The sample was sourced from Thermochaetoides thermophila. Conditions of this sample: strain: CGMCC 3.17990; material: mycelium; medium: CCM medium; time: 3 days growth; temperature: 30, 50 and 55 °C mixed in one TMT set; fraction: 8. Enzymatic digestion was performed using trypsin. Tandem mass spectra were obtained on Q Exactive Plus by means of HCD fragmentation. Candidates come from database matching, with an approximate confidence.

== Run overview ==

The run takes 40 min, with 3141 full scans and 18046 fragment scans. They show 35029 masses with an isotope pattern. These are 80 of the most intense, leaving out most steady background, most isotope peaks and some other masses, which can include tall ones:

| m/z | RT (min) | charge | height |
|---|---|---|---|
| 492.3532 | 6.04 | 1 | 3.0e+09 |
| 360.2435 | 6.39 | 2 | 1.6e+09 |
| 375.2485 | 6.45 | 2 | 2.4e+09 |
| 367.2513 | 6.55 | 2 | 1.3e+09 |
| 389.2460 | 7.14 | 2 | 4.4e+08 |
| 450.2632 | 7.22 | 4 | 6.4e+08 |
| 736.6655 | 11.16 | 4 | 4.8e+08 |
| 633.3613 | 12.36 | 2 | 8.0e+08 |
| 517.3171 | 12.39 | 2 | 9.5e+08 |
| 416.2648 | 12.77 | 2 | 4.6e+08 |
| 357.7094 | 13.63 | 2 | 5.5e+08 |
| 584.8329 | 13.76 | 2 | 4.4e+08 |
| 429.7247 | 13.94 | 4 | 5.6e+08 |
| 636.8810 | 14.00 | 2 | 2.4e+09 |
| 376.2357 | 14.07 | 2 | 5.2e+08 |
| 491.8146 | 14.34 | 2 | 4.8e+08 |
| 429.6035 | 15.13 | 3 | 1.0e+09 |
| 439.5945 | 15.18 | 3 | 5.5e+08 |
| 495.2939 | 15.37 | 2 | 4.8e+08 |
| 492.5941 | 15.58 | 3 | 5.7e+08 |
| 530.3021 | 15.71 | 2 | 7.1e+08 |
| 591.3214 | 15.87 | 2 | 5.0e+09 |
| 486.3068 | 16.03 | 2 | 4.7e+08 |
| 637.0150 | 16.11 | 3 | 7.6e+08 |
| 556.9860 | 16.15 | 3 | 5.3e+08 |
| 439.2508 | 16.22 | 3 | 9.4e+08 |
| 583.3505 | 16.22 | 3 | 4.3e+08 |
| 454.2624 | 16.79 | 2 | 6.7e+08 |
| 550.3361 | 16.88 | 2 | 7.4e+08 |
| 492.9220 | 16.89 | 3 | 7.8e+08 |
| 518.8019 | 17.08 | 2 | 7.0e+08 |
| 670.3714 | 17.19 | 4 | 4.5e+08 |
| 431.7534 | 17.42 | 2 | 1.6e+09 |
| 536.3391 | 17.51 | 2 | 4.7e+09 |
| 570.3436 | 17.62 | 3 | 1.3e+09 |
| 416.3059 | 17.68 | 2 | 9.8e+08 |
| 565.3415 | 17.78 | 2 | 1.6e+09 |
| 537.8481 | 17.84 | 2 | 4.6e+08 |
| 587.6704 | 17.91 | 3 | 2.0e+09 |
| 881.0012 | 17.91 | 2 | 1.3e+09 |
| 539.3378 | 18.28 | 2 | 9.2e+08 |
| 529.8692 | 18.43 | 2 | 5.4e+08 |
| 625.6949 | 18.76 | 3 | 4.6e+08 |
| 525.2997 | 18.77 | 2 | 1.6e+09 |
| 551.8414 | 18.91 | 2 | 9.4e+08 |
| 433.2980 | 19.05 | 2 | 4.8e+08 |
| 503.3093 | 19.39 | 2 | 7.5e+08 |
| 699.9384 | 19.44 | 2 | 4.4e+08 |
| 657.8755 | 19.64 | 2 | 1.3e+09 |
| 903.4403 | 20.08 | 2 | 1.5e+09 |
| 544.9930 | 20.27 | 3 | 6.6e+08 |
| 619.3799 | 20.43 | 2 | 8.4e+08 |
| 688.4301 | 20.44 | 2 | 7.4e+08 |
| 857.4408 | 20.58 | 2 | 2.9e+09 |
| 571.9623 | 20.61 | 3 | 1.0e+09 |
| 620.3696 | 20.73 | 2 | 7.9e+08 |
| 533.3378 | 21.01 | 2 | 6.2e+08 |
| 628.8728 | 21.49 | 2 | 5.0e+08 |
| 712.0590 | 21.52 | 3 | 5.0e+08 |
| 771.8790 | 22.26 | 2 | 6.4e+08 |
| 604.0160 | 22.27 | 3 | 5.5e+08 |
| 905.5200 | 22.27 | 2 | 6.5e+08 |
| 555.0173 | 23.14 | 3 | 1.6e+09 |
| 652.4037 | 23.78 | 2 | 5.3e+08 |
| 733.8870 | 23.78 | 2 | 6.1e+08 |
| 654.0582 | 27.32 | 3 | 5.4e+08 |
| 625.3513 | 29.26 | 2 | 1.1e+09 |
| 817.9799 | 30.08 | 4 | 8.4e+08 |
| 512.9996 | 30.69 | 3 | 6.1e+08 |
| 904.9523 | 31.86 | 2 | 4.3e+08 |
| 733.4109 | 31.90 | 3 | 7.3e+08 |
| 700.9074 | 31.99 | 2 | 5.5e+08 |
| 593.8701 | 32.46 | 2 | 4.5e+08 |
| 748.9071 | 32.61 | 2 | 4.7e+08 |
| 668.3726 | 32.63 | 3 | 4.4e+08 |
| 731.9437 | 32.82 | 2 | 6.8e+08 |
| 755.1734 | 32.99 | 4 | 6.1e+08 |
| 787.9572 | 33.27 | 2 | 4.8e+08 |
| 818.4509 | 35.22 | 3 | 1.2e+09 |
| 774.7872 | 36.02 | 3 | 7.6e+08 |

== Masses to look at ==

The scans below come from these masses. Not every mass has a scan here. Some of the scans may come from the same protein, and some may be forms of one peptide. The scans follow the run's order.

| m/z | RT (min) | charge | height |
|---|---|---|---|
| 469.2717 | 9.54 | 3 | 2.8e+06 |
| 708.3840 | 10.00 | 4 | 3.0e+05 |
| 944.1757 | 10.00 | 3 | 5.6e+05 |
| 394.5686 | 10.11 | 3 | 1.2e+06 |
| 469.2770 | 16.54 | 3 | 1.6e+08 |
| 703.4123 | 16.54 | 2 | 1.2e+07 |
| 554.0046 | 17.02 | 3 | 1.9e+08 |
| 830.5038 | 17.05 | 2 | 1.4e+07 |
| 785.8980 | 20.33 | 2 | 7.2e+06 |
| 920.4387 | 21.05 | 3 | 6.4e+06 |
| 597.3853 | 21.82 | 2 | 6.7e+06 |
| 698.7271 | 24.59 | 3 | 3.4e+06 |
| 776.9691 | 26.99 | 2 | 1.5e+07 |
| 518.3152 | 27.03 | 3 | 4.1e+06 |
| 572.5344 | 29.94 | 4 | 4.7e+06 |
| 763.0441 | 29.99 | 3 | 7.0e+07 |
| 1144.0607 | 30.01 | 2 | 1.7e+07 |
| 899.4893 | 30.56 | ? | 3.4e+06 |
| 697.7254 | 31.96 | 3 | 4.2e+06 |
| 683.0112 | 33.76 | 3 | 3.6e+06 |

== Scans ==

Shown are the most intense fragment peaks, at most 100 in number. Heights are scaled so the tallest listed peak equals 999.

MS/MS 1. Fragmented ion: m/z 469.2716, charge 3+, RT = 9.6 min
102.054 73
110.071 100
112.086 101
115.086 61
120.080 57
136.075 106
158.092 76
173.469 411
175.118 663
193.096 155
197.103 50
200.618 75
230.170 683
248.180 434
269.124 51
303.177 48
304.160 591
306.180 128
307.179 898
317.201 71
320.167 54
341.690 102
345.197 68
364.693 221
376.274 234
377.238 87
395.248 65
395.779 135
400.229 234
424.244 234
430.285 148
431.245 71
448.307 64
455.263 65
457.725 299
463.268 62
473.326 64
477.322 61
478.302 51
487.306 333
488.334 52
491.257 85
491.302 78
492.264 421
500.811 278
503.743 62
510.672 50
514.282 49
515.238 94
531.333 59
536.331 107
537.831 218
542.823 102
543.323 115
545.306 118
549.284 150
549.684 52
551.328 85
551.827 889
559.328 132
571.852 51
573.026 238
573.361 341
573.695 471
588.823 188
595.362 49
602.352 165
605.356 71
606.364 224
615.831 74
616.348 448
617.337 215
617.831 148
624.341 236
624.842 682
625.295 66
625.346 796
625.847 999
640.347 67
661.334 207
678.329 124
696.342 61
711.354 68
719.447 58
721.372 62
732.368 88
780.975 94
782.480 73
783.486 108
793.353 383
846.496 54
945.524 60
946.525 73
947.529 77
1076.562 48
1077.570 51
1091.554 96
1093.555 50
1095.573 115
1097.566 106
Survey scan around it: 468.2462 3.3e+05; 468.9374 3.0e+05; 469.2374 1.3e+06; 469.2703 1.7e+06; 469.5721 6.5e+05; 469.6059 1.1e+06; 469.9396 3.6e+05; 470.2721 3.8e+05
Fragment ions:
| m/z | ion |
|---|---|
| 102.05 | Imm-E |
| 112.09 | Imm-R-NH3 |
| 158.09 | y1-NH3 |
| 175.12 | y1 |
| 230.17 | whole tag |
| 304.16 | y2 |
| 317.20 | b1 |
| 424.24 | y5++ |
| 430.29 | b2 |
| 463.27 | prec-H2O+++ |
| 478.30 | b5-H2O++ |
| 487.31 | b5++ |
| 531.33 | a3 |
| 542.82 | b6-H2O++ |
| 543.32 | b6-H2O++ 13C |
| 545.31 | y7++ |
| 551.83 | b6++ |
| 559.33 | b3 |
| 616.35 | b4 |
Peptide call: (+229.16)-SLEGK(+229.16)EER (very strong)

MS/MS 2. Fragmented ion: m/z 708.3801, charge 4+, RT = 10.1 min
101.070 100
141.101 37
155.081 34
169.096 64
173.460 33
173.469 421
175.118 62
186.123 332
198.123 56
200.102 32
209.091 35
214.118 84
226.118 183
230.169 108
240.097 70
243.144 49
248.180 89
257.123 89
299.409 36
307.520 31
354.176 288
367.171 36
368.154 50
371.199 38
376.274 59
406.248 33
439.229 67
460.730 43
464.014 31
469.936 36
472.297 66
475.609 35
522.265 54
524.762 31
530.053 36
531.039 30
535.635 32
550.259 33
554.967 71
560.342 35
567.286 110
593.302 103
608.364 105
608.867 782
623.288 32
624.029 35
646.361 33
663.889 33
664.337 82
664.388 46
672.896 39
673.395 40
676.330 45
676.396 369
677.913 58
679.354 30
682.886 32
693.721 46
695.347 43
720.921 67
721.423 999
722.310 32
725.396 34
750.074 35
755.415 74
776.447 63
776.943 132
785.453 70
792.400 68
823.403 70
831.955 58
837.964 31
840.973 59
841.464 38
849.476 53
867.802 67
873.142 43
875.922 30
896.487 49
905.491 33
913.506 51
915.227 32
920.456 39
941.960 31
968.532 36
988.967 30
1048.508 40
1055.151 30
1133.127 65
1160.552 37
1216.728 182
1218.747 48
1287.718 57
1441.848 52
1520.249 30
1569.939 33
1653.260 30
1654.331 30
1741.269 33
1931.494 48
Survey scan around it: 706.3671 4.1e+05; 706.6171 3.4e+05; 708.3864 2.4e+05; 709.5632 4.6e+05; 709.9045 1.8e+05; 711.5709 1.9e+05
Fragment ions:
| m/z | ion |
|---|---|
| 101.07 | Imm-Q |
| 141.10 | int(PA-CO) |
| 155.08 | int(PG) |
| 169.10 | int(PA) |
| 186.12 | a2 |
| 198.12 | int(QP-CO) |
| 200.10 | int(AQ) |
| 214.12 | b2 |
| 226.12 | int(QP) |
| 230.17 | whole tag |
| 257.12 | int(QQ) |
| 354.18 | int(QQP) |
| 376.27 | y1 |
| 406.25 | y6+++ |
| 439.23 | b5 |
| 522.27 | int(PGAQPA) |
| 550.26 | b6-NH3 |
| 560.34 | y5++ |
| 567.29 | b6 |
| 608.87 | y6++ |
| 663.89 | y7-H2O++ |
| 664.34 | b7 |
| 664.39 | y7-NH3++ |
| 672.90 | y7++ |
| 673.40 | y7++ 13C |
| 721.42 | y8++ |
| 755.42 | y16+++ |
| 776.45 | y9-H2O++ |
| 776.94 | y9-NH3++ |
| 785.45 | y9++ |
| 840.97 | y10-NH3++ |
| 841.46 | int(PEEQK(+229.16)) |
| 849.48 | y10++ |
| 873.14 | y20+++ |
| 913.51 | y11++ |
| 968.53 | y12-H2O++ |
| 1216.73 | y6 |
| 1441.85 | y8 |
Peptide call: NVPGAQPAAAQQQQPQPEEQK(+229.16)K(+229.16) (strong)

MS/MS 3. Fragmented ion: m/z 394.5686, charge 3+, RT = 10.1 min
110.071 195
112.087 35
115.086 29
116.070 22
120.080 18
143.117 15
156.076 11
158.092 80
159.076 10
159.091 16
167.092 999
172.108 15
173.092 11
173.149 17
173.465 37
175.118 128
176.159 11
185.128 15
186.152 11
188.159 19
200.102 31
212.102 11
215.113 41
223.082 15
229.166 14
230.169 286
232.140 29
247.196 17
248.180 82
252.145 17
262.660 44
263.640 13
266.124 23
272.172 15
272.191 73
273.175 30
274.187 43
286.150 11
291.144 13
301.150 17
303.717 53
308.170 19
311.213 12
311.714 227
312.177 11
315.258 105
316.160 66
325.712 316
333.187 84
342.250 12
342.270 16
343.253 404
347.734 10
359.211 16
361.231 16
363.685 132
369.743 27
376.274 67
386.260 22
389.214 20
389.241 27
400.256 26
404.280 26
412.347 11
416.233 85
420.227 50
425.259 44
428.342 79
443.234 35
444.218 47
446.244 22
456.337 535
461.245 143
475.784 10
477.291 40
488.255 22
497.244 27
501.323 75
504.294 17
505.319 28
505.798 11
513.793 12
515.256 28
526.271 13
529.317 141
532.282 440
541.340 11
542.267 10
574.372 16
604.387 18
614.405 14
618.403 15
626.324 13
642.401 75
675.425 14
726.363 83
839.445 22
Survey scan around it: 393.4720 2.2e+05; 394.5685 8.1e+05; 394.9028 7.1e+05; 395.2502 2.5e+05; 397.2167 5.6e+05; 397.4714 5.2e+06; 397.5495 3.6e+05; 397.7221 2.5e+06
Fragment ions:
| m/z | ion |
|---|---|
| 110.07 | Imm-H |
| 112.09 | Imm-R-NH3 |
| 158.09 | y1-NH3 |
| 159.08 | int(TG) |
| 172.11 | int(AQ-CO) |
| 175.12 | y1 |
| 200.10 | int(AQ) |
| 215.11 | y2-NH3 |
| 230.17 | whole tag |
| 232.14 | y2 |
| 266.12 | int(H(+57.02)A) |
| 301.15 | int(AQT) |
| 308.17 | int(LH(+57.02)) |
| 315.26 | a1 |
| 316.16 | y3-NH3 |
| 325.71 | b3++ |
| 333.19 | y3 |
| 343.25 | b1 |
| 361.23 | b4++ |
| 363.69 | y6++ |
| 420.23 | y7++ |
| 425.26 | b5++ |
| 428.34 | a2 |
| 443.23 | y4-H2O |
| 444.22 | y4-NH3 |
| 456.34 | b2 |
| 461.25 | y4 |
| 475.78 | b6++ |
| 504.29 | b7++ |
| 515.26 | y5-NH3 |
| 532.28 | y5 |
| 726.36 | y6 |
| 839.45 | y7 |
Peptide call: (+229.16)-LLH(+57.02)AQTGR (strong)

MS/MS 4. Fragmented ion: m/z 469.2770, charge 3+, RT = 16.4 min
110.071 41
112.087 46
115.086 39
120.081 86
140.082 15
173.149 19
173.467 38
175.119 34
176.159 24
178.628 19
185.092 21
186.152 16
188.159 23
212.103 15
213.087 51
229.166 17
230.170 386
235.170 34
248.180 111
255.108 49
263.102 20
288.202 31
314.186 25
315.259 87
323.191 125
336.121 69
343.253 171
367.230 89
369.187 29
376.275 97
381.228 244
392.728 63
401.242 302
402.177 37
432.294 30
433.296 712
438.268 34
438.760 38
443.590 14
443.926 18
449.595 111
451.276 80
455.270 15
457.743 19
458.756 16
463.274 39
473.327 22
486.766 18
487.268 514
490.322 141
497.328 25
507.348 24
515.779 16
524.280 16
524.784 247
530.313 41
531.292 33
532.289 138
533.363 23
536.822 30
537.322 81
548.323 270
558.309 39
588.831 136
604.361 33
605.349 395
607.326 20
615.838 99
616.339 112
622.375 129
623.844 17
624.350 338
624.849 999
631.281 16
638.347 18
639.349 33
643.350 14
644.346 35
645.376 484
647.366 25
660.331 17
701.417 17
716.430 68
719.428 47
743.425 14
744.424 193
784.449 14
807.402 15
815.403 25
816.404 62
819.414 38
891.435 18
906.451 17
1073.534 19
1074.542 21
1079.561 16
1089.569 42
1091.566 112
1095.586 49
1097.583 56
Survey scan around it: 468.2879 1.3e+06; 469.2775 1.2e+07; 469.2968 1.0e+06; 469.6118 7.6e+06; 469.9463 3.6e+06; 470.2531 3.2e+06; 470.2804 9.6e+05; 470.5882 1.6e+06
Fragment ions:
| m/z | ion |
|---|---|
| 112.09 | Imm-R-NH3 |
| 120.08 | Imm-F |
| 185.09 | int(PD-CO) |
| 213.09 | int(PD) |
| 230.17 | whole tag |
| 263.10 | int(FD) |
| 314.19 | y4-H2O++ |
| 315.26 | a1 |
| 323.19 | y4++ |
| 343.25 | b1 |
| 369.19 | int(DRP) |
| 376.28 | y1 |
| 381.23 | b4++ |
| 392.73 | y5-NH3++ |
| 401.24 | y5++ |
| 433.30 | y2 |
| 458.76 | y6++ |
| 463.27 | prec-H2O+++ |
| 487.27 | b6++ |
| 490.32 | b2 |
| 515.78 | b7++ |
| 530.31 | y3-H2O |
| 531.29 | y3-NH3 |
| 532.29 | y7++ |
| 548.32 | y3 |
| 605.35 | b3 |
| 645.38 | y4 |
| 744.42 | b4-NH3 |
| 784.45 | y5-NH3 |
Peptide call: (+229.16)-IFDRPDGK(+229.16) (very strong)

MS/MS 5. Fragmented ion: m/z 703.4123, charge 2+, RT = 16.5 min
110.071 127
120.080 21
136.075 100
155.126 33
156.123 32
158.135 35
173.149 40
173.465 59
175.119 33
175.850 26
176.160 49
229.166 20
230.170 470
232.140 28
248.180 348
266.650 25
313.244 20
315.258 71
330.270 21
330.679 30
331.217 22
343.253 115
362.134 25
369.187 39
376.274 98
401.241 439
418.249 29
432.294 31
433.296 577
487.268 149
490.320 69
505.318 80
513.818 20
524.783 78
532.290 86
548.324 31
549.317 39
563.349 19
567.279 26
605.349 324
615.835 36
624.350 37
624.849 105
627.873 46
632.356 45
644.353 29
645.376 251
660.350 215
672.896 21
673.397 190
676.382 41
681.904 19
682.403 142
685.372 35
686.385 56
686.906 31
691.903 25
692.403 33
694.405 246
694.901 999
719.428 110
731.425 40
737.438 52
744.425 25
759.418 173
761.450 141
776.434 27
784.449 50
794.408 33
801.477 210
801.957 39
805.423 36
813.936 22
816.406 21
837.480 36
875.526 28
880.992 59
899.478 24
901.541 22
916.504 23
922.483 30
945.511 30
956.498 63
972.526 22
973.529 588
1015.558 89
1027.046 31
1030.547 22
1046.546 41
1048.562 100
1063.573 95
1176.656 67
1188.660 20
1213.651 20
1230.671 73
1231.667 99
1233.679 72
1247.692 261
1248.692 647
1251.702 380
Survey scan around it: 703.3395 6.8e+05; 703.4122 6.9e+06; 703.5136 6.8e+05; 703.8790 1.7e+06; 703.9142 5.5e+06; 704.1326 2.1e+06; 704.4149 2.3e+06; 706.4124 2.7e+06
Same neutral mass as scan 4, in a different charge state and at about the same time. Shared peaks include that scan's b3, b6++, y1, y2, y3, y4, y5++ and y7++.
Fragment ions:
| m/z | ion |
|---|---|
| 120.08 | Imm-F |
| 230.17 | whole tag |
| 315.26 | a1 |
| 343.25 | b1 |
| 369.19 | int(DRP) |
| 376.27 | y1 |
| 401.24 | y5++ |
| 433.30 | y2 |
| 487.27 | b6++ |
| 490.32 | b2 |
| 532.29 | y7++ |
| 548.32 | y3 |
| 605.35 | b3 |
| 645.38 | y4 |
| 694.41 | prec-H2O++ |
| 694.90 | prec-NH3++ |
| 744.43 | b4-NH3 |
| 761.45 | b4 |
| 784.45 | y5-NH3 |
| 801.48 | y5 |
| 899.48 | y6-NH3 |
| 916.50 | y6 |
| 956.50 | b6-NH3 |
| 973.53 | b6 |
| 1030.55 | b7 |
| 1046.55 | y7-NH3 |
| 1063.57 | y7 |
Peptide call: (+229.16)-IFDRPDGK(+229.16) (very strong)

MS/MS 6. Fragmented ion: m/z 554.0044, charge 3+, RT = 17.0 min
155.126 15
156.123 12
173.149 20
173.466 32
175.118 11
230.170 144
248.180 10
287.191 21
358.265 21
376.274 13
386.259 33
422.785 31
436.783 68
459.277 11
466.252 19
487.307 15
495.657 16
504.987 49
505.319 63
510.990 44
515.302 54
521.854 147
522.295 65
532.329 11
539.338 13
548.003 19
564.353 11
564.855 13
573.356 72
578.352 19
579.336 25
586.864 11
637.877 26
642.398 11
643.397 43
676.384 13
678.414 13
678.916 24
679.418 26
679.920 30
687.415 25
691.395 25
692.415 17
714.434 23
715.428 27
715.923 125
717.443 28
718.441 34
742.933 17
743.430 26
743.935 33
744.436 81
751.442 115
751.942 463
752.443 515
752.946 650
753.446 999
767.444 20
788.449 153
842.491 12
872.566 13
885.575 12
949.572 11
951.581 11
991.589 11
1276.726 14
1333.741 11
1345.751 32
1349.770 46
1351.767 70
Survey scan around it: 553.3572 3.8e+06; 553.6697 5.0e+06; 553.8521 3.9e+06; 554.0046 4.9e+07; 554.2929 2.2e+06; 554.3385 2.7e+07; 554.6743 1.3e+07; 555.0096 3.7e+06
Fragment ions:
| m/z | ion |
|---|---|
| 230.17 | whole tag |
| 287.19 | b1 |
| 358.27 | a2 |
| 386.26 | b2 |
| 436.78 | b4++ |
| 487.31 | a3 |
| 505.32 | y2 |
| 515.30 | b3 |
| 548.00 | prec-H2O+++ |
| 564.35 | y5-H2O++ |
| 564.86 | y5-H2O++ 13C |
| 573.36 | y5++ |
| 578.35 | b6++ |
| 637.88 | y6++ |
| 678.41 | y7-H2O++ |
| 687.42 | y7++ |
| 691.40 | y3 |
| 788.45 | y4 |
| 872.57 | b4 |
Peptide call: (+229.16)-GVEK(+229.16)PWK(+229.16)E (strong)

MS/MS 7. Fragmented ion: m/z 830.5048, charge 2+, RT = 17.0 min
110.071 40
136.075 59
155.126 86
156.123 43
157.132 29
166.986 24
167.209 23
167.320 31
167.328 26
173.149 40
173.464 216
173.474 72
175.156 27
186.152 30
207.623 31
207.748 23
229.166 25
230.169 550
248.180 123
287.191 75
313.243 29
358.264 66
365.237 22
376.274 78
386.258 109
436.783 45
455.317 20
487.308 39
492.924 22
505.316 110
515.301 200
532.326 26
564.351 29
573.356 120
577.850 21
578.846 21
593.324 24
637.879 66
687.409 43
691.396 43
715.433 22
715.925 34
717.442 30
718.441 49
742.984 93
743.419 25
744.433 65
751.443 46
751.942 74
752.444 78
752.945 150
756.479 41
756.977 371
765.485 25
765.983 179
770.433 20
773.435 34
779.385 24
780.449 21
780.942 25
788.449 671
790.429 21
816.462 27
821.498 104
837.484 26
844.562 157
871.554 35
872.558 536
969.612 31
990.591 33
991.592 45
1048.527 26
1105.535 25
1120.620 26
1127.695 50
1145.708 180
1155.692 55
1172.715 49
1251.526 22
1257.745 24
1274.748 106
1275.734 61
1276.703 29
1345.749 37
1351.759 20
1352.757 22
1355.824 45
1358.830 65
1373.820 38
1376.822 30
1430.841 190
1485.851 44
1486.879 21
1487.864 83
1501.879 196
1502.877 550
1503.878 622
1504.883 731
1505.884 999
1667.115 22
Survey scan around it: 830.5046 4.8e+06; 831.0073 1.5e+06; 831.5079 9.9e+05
Same neutral mass as scan 6, at another charge and at about the same time. The peaks in common include scan 6's b4, b4++, y2, y3, y4, y5++, y6++ and y7++.
Fragment ions:
| m/z | ion |
|---|---|
| 230.17 | whole tag |
| 287.19 | b1 |
| 358.26 | a2 |
| 386.26 | b2 |
| 436.78 | b4++ |
| 487.31 | a3 |
| 505.32 | y2 |
| 515.30 | b3 |
| 564.35 | y5-H2O++ |
| 573.36 | y5++ |
| 637.88 | y6++ |
| 687.41 | y7++ |
| 691.40 | y3 |
| 756.98 | b7++ |
| 770.43 | y4-H2O |
| 788.45 | y4 |
| 821.50 | prec-H2O++ |
| 844.56 | a4 |
| 872.56 | b4 |
| 969.61 | b5 |
| 1127.70 | y5-H2O |
| 1145.71 | y5 |
| 1155.69 | b6 |
| 1274.75 | y6 |
| 1373.82 | y7 |
Peptide call: (+229.16)-GVEK(+229.16)PWK(+229.16)E (very strong)

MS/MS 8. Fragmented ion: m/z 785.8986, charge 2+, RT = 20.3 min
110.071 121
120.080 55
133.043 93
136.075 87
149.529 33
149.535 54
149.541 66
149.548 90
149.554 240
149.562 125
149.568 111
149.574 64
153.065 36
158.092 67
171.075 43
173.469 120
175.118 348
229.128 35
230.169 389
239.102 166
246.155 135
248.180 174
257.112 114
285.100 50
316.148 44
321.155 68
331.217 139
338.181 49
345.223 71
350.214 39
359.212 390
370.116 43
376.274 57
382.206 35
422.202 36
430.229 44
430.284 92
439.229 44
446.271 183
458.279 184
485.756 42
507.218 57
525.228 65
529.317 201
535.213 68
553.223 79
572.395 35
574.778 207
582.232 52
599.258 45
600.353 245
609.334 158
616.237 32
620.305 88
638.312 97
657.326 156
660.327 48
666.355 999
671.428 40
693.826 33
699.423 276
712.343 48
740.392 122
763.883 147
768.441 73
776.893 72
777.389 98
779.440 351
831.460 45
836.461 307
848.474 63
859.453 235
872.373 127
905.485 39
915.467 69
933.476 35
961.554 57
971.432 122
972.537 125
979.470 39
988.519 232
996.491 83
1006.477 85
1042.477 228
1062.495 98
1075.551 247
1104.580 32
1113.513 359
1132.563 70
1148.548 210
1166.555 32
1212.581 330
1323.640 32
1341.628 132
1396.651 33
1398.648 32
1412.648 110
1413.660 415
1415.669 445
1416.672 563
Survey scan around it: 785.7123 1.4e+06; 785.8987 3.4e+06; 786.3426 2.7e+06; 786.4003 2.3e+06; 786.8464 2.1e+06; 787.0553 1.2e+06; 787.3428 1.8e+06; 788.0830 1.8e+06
Fragment ions:
| m/z | ion |
|---|---|
| 133.04 | Imm-C(cam) |
| 136.08 | Imm-Y |
| 158.09 | y1-NH3 |
| 175.12 | y1 |
| 230.17 | whole tag |
| 321.16 | y2-NH3 |
| 331.22 | a1 |
| 338.18 | y2 |
| 359.21 | b1 |
| 422.20 | y3-NH3 |
| 430.28 | a2 |
| 439.23 | y3 |
| 458.28 | b2 |
| 529.32 | b3 |
| 582.23 | y4-NH3 |
| 599.26 | y4 |
| 600.35 | b4 |
| 671.43 | a5 |
| 699.42 | b5 |
| 712.34 | y5 |
| 776.89 | prec-H2O++ |
| 777.39 | prec-NH3++ |
| 831.46 | a6 |
| 859.45 | b6 |
| 872.37 | y6 |
| 971.43 | y7 |
| 972.54 | b7 |
| 1042.48 | y8 |
| 1113.51 | y9 |
| 1132.56 | b8 |
| 1212.58 | y10 |
Peptide call: (+229.16)-EVAAVC(+57.02)LC(+57.02)TYR (very strong)

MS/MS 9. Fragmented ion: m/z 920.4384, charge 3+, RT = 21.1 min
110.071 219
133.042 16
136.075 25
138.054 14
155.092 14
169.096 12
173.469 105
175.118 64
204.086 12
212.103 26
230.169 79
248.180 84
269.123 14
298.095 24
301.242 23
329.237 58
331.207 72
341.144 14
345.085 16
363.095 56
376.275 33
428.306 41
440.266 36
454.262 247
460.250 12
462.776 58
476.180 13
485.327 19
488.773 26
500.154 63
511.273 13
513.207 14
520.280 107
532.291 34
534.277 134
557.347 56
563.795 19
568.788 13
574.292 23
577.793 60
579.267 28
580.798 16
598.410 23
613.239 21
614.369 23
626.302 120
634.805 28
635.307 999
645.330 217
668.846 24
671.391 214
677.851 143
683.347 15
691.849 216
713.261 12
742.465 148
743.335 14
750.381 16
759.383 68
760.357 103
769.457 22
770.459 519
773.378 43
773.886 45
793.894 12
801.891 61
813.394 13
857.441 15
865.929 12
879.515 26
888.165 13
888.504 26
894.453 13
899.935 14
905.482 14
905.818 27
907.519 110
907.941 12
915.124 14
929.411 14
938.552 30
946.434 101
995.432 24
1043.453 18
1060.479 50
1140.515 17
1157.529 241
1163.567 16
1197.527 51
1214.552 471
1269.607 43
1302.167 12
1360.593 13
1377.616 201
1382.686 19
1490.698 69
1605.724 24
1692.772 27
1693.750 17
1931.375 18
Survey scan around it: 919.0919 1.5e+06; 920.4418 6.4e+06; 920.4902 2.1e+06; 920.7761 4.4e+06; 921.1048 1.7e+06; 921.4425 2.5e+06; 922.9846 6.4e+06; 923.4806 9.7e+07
Fragment ions:
| m/z | ion |
|---|---|
| 110.07 | Imm-H |
| 133.04 | Imm-C(cam) |
| 136.08 | Imm-Y |
| 175.12 | y1 |
| 212.10 | int(PN) |
| 230.17 | whole tag |
| 269.12 | int(GPN) |
| 298.10 | int(HC(+57.02)) |
| 301.24 | a1 |
| 329.24 | b1 |
| 331.21 | y3 |
| 345.09 | int(C(+57.02)SD-H2O) |
| 363.10 | int(C(+57.02)SD) |
| 428.31 | b2 |
| 454.26 | b7++ |
| 460.25 | y4 |
| 476.18 | int(C(+57.02)SDL) |
| 500.15 | int(HC(+57.02)SD) |
| 513.21 | int(PNWD) |
| 534.28 | b8++ |
| 557.35 | b3 |
| 568.79 | b9-H2O++ |
| 574.29 | y5 |
| 577.79 | b9++ |
| 579.27 | y10++ |
| 614.37 | b4 |
| 626.30 | b10-H2O++ |
| 635.31 | b10++ |
| 645.33 | y6 |
| 671.39 | b5 |
| 691.85 | b11++ |
| 742.47 | a6 |
| 743.34 | y7-NH3 |
| 760.36 | y7 |
| 770.46 | b6 |
| 773.38 | b12++ |
| 773.89 | b12++ 13C |
| 801.89 | b13++ |
| 907.52 | b7 |
| 929.41 | y8-NH3 |
| 946.43 | y8 |
| 995.43 | y17++ |
| 1043.45 | y9-NH3 |
| 1060.48 | y9 |
| 1157.53 | y10 |
| 1197.53 | y11-NH3 |
| 1214.55 | y11 |
| 1269.61 | b10 |
| 1360.59 | y12-NH3 |
| 1377.62 | y12 |
| 1382.69 | b11 |
| 1490.70 | y13 |
| 1605.72 | y14 |
Peptide call: (+229.16)-VVEGGVHC(+57.02)SDLYGPNWDANEGVR (very strong)

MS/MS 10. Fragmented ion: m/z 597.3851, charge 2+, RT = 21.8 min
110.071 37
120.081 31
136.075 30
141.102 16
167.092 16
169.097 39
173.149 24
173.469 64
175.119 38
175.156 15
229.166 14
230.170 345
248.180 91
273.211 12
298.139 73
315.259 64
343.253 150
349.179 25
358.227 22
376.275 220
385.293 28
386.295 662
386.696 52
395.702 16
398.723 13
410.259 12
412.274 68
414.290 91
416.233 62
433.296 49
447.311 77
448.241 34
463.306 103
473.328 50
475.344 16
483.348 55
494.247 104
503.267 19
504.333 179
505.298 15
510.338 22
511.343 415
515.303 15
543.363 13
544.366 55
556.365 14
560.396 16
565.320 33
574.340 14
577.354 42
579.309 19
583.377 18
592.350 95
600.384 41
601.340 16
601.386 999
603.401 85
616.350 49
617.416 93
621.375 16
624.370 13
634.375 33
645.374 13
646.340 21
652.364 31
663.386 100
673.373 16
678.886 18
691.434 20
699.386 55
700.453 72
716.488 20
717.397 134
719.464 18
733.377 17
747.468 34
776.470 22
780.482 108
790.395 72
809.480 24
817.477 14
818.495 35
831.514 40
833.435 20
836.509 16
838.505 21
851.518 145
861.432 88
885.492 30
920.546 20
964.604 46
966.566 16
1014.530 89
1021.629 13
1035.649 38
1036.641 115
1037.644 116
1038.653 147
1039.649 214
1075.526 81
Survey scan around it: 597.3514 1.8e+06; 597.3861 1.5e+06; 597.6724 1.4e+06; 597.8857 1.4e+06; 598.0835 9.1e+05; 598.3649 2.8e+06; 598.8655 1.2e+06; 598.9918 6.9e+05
Fragment ions:
| m/z | ion |
|---|---|
| 136.08 | Imm-Y |
| 230.17 | whole tag |
| 315.26 | a1 |
| 343.25 | b1 |
| 376.28 | y1 |
| 386.30 | a2 |
| 414.29 | b2 |
| 447.31 | y2 |
| 560.40 | y3 |
| 577.35 | b3 |
| 617.42 | y4 |
| 634.38 | b4 |
| 780.48 | y5 |
| 818.50 | b6 |
| 851.52 | y6 |
Peptide call: (+229.16)-LAYGLAK(+229.16) (very strong)

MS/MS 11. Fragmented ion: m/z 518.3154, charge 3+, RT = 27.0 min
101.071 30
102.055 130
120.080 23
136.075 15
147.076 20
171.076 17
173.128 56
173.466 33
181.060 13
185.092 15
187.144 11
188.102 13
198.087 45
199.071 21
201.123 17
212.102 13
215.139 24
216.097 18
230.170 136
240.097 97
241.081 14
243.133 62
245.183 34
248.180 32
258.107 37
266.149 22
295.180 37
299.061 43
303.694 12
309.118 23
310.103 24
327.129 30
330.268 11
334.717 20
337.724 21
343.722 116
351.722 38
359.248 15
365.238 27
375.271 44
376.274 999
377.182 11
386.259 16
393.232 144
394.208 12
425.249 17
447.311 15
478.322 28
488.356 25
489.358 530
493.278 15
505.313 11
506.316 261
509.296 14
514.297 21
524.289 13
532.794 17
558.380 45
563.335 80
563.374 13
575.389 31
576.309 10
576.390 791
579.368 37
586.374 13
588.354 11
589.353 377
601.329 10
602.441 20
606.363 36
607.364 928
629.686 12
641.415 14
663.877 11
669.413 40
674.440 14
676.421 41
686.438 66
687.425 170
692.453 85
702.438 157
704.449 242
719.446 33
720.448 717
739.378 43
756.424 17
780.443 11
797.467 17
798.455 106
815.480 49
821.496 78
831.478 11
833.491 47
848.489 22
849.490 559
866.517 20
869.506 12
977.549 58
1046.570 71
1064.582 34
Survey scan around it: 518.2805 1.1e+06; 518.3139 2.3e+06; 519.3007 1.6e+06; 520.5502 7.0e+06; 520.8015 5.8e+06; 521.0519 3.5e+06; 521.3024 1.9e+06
Fragment ions:
| m/z | ion |
|---|---|
| 101.07 | Imm-Q |
| 102.06 | Imm-E |
| 136.08 | Imm-Y |
| 173.13 | int(SL-CO) |
| 187.14 | int(LT-CO) |
| 188.10 | int(QS-CO) |
| 198.09 | int(QS-H2O) |
| 201.12 | int(SL) |
| 215.14 | int(LT) |
| 216.10 | int(QS) |
| 230.17 | whole tag |
| 240.10 | int(EQ-H2O) |
| 243.13 | int(LE) |
| 245.18 | y2++ |
| 258.11 | int(EQ) |
| 343.72 | y4-H2O++ |
| 359.25 | y1-NH3 |
| 365.24 | a1 |
| 376.27 | y1 |
| 393.23 | b1 |
| 478.32 | a2 |
| 489.36 | y2 |
| 506.32 | b2 |
| 558.38 | y3-H2O |
| 576.39 | y3 |
| 579.37 | a3 |
| 589.35 | b3-H2O |
| 607.36 | b3 |
| 686.44 | y4-H2O |
| 687.43 | y4-NH3 |
| 692.45 | a4 |
| 702.44 | b4-H2O |
| 704.45 | y4 |
| 720.45 | b4 |
| 815.48 | y5-H2O |
| 821.50 | a5 |
| 831.48 | b5-H2O |
| 833.49 | y5 |
| 849.49 | b5 |
| 977.55 | b6 |
| 1046.57 | b7-H2O |
| 1064.58 | b7 |
Peptide call: (+229.16)-YLTLEQSLK(+229.16) (very strong)

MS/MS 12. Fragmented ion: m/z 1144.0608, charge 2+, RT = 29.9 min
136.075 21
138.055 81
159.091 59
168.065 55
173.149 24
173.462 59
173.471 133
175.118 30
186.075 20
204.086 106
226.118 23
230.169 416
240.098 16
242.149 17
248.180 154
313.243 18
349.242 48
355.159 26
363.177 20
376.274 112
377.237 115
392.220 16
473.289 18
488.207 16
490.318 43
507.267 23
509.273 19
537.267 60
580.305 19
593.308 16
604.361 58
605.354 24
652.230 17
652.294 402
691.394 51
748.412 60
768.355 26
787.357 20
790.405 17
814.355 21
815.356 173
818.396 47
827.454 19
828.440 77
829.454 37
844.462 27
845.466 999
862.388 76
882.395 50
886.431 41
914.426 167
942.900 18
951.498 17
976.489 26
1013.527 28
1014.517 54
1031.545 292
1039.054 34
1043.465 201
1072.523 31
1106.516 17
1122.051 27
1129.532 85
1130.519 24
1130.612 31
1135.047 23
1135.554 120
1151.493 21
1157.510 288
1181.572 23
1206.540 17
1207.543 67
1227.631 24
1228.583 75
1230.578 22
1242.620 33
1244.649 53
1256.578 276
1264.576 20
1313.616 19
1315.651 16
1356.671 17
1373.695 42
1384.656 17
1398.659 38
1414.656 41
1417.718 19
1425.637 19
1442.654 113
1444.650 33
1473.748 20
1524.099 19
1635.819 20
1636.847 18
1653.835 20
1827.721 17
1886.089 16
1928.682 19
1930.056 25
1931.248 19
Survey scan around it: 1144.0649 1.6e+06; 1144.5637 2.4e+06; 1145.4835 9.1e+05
Fragment ions:
| m/z | ion |
|---|---|
| 136.08 | Imm-Y |
| 159.09 | Imm-W |
| 230.17 | whole tag |
| 349.24 | a1 |
| 376.27 | y1 |
| 377.24 | b1 |
| 473.29 | y2-NH3 |
| 490.32 | y2 |
| 507.27 | y7-H2O++ |
| 509.27 | a2 |
| 537.27 | b2 |
| 604.36 | y3 |
| 652.29 | b3 |
| 691.39 | y4 |
| 748.41 | y5 |
| 787.36 | a4 |
| 815.36 | b4 |
| 827.45 | y6-H2O |
| 828.44 | y6-NH3 |
| 845.47 | y6 |
| 886.43 | a5 |
| 914.43 | b5 |
| 1013.53 | y7-H2O |
| 1014.52 | y7-NH3 |
| 1031.55 | y7 |
| 1043.47 | b6 |
| 1130.61 | y8 |
| 1135.05 | prec-H2O++ |
| 1135.55 | prec-NH3++ |
| 1157.51 | b7 |
| 1227.63 | y9-NH3 |
| 1228.58 | a8 |
| 1244.65 | y9 |
| 1256.58 | b8 |
| 1356.67 | y10-NH3 |
| 1373.70 | y10 |
| 1414.66 | a9 |
| 1425.64 | b9-NH3 |
| 1442.65 | b9 |
| 1635.82 | y12 |
Peptide call: (+229.16)-FC(+57.02)DYVENVWPGSNNK(+229.16) (very strong)

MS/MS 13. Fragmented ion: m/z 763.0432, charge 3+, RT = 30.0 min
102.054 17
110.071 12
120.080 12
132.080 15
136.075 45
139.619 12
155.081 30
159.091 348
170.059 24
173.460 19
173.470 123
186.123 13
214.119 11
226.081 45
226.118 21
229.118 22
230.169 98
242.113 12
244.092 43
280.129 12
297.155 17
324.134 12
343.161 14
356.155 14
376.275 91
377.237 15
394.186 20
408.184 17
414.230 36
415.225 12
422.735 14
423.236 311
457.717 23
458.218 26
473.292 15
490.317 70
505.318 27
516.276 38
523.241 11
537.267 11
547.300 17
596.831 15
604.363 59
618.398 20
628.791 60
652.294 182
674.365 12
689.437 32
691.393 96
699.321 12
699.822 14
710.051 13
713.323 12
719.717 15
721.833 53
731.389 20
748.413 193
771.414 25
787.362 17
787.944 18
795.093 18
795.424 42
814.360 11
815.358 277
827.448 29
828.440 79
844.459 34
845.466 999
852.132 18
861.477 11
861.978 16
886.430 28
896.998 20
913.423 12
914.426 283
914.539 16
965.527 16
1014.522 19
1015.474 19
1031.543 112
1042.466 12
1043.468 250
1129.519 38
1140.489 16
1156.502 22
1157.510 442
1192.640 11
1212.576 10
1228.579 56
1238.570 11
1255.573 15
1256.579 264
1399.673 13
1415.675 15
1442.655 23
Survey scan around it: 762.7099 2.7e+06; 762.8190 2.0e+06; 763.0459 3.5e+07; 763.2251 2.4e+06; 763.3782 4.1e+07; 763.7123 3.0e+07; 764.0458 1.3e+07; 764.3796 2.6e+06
The same neutral mass as scan 12, in a different charge state and at about the same time. Recurring here: scan 12's b9, y1, y2, y3, y4, y5, y6 and y7.
Fragment ions:
| m/z | ion |
|---|---|
| 102.05 | Imm-E |
| 120.08 | Imm-F |
| 136.08 | Imm-Y |
| 155.08 | int(PG) |
| 159.09 | Imm-W |
| 186.12 | int(NV-CO) |
| 214.12 | int(NV) |
| 226.08 | int(EN-H2O) |
| 229.12 | int(VE) |
| 230.17 | whole tag |
| 242.11 | int(PGS) |
| 244.09 | int(EN) |
| 343.16 | int(VEN) |
| 356.16 | int(PGSN) |
| 376.28 | y1 |
| 377.24 | b1 |
| 414.23 | y6-H2O++ |
| 423.24 | y6++ |
| 473.29 | y2-NH3 |
| 490.32 | y2 |
| 516.28 | y7++ |
| 537.27 | b2 |
| 604.36 | y3 |
| 652.29 | b3 |
| 674.37 | y4-NH3 |
| 691.39 | y4 |
| 731.39 | y5-NH3 |
| 748.41 | y5 |
| 787.36 | a4 |
| 815.36 | b4 |
| 827.45 | y6-H2O |
| 828.44 | y6-NH3 |
| 845.47 | y6 |
| 886.43 | a5 |
| 914.43 | b5 |
| 1014.52 | y7-NH3 |
| 1015.47 | a6 |
| 1031.54 | y7 |
| 1043.47 | b6 |
| 1129.52 | a7 |
| 1140.49 | b7-NH3 |
| 1157.51 | b7 |
| 1228.58 | a8 |
| 1238.57 | b8-H2O |
| 1256.58 | b8 |
| 1442.66 | b9 |
Peptide call: (+229.16)-FC(+57.02)DYVENVWPGSNNK(+229.16) (very strong)

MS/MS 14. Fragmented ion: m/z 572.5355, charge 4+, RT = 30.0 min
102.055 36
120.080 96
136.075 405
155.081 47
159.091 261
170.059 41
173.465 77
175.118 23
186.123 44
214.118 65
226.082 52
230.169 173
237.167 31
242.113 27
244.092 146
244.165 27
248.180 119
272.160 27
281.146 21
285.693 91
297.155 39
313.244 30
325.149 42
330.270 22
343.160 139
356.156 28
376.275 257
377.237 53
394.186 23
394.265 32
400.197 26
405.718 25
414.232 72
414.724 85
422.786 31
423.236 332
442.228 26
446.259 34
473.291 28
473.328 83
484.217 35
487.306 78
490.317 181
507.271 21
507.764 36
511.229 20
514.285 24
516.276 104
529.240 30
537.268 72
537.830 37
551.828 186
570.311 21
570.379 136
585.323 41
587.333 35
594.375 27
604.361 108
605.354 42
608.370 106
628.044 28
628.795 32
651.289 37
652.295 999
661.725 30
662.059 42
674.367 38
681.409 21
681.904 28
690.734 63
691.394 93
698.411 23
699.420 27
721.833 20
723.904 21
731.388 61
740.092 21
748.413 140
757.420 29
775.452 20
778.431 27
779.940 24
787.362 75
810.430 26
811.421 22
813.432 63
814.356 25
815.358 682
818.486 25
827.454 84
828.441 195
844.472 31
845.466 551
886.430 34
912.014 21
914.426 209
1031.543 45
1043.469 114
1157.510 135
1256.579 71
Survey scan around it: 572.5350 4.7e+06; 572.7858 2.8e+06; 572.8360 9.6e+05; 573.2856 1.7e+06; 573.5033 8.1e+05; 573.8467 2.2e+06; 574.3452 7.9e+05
The same neutral mass as scan 13, in a different charge state and at about the same time. Recurring here: scan 13's y2, y3, y4, y5, y6, y6++, y7 and y7++.
Fragment ions:
| m/z | ion |
|---|---|
| 102.06 | Imm-E |
| 120.08 | Imm-F |
| 136.08 | Imm-Y |
| 155.08 | int(PG) |
| 159.09 | Imm-W |
| 186.12 | int(NV-CO) |
| 214.12 | int(NV) |
| 226.08 | int(EN-H2O) |
| 230.17 | whole tag |
| 242.11 | int(PGS) |
| 244.09 | int(EN) |
| 325.15 | int(VEN-H2O) |
| 343.16 | int(VEN) |
| 356.16 | int(PGSN) |
| 376.28 | y1 |
| 377.24 | b1 |
| 400.20 | int(NVW) |
| 414.23 | y6-H2O++ |
| 414.72 | y6-NH3++ |
| 423.24 | y6++ |
| 442.23 | int(VENV) |
| 473.29 | y2-NH3 |
| 490.32 | y2 |
| 507.27 | y7-H2O++ |
| 507.76 | y7-NH3++ |
| 516.28 | y7++ |
| 529.24 | int(ENVW) |
| 537.27 | b2 |
| 587.33 | y3-NH3 |
| 604.36 | y3 |
| 652.30 | b3 |
| 674.37 | y4-NH3 |
| 691.39 | y4 |
| 731.39 | y5-NH3 |
| 748.41 | y5 |
| 787.36 | a4 |
| 815.36 | b4 |
| 827.45 | y6-H2O |
| 828.44 | y6-NH3 |
| 845.47 | y6 |
| 886.43 | a5 |
| 914.43 | b5 |
| 1031.54 | y7 |
| 1043.47 | b6 |
| 1157.51 | b7 |
| 1256.58 | b8 |
Peptide call: (+229.16)-FC(+57.02)DYVENVWPGSNNK(+229.16) (very strong)

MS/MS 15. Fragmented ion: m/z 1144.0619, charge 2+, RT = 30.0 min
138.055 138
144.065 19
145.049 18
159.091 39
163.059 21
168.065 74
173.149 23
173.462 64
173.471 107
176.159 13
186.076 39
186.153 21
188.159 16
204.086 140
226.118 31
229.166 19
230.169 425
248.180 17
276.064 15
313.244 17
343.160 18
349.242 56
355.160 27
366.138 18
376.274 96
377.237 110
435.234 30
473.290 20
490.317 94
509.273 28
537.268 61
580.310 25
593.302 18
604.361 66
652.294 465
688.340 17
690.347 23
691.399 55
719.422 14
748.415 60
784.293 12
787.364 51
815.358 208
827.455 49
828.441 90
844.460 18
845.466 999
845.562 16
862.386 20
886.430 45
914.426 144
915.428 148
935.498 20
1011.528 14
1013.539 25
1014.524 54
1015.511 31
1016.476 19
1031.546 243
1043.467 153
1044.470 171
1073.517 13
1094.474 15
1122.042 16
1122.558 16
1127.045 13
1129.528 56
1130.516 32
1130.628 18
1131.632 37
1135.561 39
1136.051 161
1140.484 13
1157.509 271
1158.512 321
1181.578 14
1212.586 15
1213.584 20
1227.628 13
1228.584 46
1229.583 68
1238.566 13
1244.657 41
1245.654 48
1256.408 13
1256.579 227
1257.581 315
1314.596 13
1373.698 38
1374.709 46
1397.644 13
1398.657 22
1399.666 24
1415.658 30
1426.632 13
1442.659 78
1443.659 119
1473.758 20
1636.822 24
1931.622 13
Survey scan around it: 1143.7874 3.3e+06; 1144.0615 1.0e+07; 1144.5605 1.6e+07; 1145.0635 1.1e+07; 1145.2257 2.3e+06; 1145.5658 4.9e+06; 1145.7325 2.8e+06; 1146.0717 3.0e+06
Same neutral mass as scan 13, at another charge and at about the same time. The peaks in common include scan 13's b9, y1, y2, y3, y4, y5, y6 and y7.
Fragment ions:
| m/z | ion |
|---|---|
| 159.09 | Imm-W |
| 230.17 | whole tag |
| 276.06 | int(C(+57.02)D) |
| 343.16 | int(VEN) |
| 349.24 | a1 |
| 376.27 | y1 |
| 377.24 | b1 |
| 473.29 | y2-NH3 |
| 490.32 | y2 |
| 509.27 | a2 |
| 537.27 | b2 |
| 604.36 | y3 |
| 652.29 | b3 |
| 691.40 | y4 |
| 748.42 | y5 |
| 787.36 | a4 |
| 815.36 | b4 |
| 827.46 | y6-H2O |
| 828.44 | y6-NH3 |
| 845.47 | y6 |
| 886.43 | a5 |
| 914.43 | b5 |
| 915.43 | b5 13C |
| 1013.54 | y7-H2O |
| 1014.52 | y7-NH3 |
| 1031.55 | y7 |
| 1043.47 | b6 |
| 1044.47 | b6 13C |
| 1140.48 | b7-NH3 |
| 1157.51 | b7 |
| 1158.51 | b7 13C |
| 1227.63 | y9-NH3 |
| 1228.58 | a8 |
| 1229.58 | a8 13C |
| 1238.57 | b8-H2O |
| 1244.66 | y9 |
| 1245.65 | y9 13C |
| 1256.58 | b8 |
| 1257.58 | b8 13C |
| 1373.70 | y10 |
| 1374.71 | y10 13C |
| 1442.66 | b9 |
| 1443.66 | b9 13C |
Peptide call: (+229.16)-FC(+57.02)DYVENVWPGSNNK(+229.16) (very strong)

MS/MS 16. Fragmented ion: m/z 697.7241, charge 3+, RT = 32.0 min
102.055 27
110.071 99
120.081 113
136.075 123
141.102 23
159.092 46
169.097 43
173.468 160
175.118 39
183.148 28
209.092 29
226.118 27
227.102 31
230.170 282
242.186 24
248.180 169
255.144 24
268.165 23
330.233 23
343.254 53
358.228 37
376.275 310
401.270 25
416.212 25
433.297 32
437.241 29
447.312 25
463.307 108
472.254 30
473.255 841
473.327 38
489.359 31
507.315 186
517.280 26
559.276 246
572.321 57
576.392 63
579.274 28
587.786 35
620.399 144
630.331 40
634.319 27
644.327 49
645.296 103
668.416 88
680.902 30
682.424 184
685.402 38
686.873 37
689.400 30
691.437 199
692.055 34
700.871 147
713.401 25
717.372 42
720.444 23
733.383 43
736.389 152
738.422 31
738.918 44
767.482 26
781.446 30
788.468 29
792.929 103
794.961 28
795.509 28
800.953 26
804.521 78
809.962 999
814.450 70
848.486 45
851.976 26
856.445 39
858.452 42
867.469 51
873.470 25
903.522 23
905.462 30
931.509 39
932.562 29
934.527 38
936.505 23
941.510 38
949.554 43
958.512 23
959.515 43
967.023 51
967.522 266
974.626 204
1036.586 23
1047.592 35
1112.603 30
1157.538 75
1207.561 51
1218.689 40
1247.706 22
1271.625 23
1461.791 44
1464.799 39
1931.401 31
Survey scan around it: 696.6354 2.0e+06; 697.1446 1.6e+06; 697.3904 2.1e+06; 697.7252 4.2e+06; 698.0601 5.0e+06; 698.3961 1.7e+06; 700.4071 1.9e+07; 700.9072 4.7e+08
Fragment ions:
| m/z | ion |
|---|---|
| 102.06 | Imm-E |
| 120.08 | Imm-F |
| 230.17 | whole tag |
| 330.23 | a1 |
| 358.23 | b1 |
| 376.28 | y1 |
| 437.24 | b5++ |
| 473.26 | b2 |
| 507.32 | y2 |
| 559.28 | b7++ |
| 579.27 | b8-NH3++ |
| 587.79 | b8++ |
| 620.40 | y3 |
| 644.33 | b9++ |
| 645.30 | int(PFRED) |
| 691.44 | y4 |
| 692.06 | prec-NH3+++ |
| 700.87 | b10++ |
| 717.37 | b4 |
| 736.39 | b11++ |
| 792.93 | b12++ |
| 800.95 | y12-H2O++ |
| 804.52 | y5 |
| 809.96 | y12++ |
| 856.45 | b5-NH3 |
| 858.45 | b13++ |
| 867.47 | y13++ |
| 873.47 | b5 |
| 974.63 | y7 |
| 1157.54 | b8-NH3 |
| 1218.69 | y9 |
Peptide call: (+229.16)-QDPFREDGLLALMK(+229.16) (very strong)

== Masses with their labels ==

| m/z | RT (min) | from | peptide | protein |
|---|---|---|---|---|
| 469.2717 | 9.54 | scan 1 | (+229.16)-SLEGK(+229.16)EER | Mitochondrial import inner membrane translocase subunit TIM54 (G0S6N2) |
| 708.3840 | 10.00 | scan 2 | NVPGAQPAAAQQQQPQPEEQK(+229.16)K(+229.16) | Dolichyl-phosphate-mannose--protein mannosyltransferase (G0S039) |
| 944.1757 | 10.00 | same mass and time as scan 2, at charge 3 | NVPGAQPAAAQQQQPQPEEQK(+229.16)K(+229.16) | Dolichyl-phosphate-mannose--protein mannosyltransferase (G0S039) |
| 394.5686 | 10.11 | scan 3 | (+229.16)-LLH(+57.02)AQTGR | Dolichyl-phosphate-mannose--protein mannosyltransferase (G0S039) |
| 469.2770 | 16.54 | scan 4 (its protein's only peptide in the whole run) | (+229.16)-IFDRPDGK(+229.16) | NAD-dependent epimerase/dehydratase domain-containing protein (G0SDY4) (rests on one peptide) |
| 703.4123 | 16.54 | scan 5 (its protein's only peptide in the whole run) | (+229.16)-IFDRPDGK(+229.16) | NAD-dependent epimerase/dehydratase domain-containing protein (G0SDY4) (rests on one peptide) |
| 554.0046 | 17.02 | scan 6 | (+229.16)-GVEK(+229.16)PWK(+229.16)E | Serine-type peptidase-like protein (G0S9E9) |
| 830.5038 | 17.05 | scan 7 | (+229.16)-GVEK(+229.16)PWK(+229.16)E | Serine-type peptidase-like protein (G0S9E9) |
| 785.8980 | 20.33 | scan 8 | (+229.16)-EVAAVC(+57.02)LC(+57.02)TYR | Mitochondrial import inner membrane translocase subunit TIM54 (G0S6N2) |
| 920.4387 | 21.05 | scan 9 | (+229.16)-VVEGGVHC(+57.02)SDLYGPNWDANEGVR | Serine-type peptidase-like protein (G0S9E9) |
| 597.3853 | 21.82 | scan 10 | (+229.16)-LAYGLAK(+229.16) | Serine-type peptidase-like protein (G0S9E9) |
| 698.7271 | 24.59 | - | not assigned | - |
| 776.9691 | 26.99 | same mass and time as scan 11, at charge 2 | (+229.16)-YLTLEQSLK(+229.16) | Serine-type peptidase-like protein (G0S9E9) |
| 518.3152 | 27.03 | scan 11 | (+229.16)-YLTLEQSLK(+229.16) | Serine-type peptidase-like protein (G0S9E9) |
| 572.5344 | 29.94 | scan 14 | (+229.16)-FC(+57.02)DYVENVWPGSNNK(+229.16) | Serine-type peptidase-like protein (G0S9E9) |
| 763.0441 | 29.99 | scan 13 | (+229.16)-FC(+57.02)DYVENVWPGSNNK(+229.16) | Serine-type peptidase-like protein (G0S9E9) |
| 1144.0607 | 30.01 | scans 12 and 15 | (+229.16)-FC(+57.02)DYVENVWPGSNNK(+229.16) | Serine-type peptidase-like protein (G0S9E9) |
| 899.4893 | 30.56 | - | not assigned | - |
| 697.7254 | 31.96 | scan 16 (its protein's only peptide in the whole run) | (+229.16)-QDPFREDGLLALMK(+229.16) | MED19 (rests on one peptide) |
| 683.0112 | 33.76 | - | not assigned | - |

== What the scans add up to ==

- Scans 1 and 8: 2 peptides of Mitochondrial import inner membrane translocase subunit TIM54 (CTHT_0034980, G0S6N2, Chaetomium thermophilum). These scans cover residues 156-163 and 263-273 of its 402 residues.
- Scans 2 and 3: 2 peptides of Dolichyl-phosphate-mannose--protein mannosyltransferase (CTHT_0008630, G0S039, Chaetomium thermophilum). These scans cover residues 23-44 and 411-418 of its 740 residues.
- Scans 6, 7, 9, 10, 11, 12, 13, 14 and 15: 5 peptides of Serine-type peptidase-like protein (CTHT_0045610, G0S9E9, Chaetomium thermophilum). These scans cover residues 145-153, 303-317, 437-443, 500-522 and 544-551 of its 551 residues.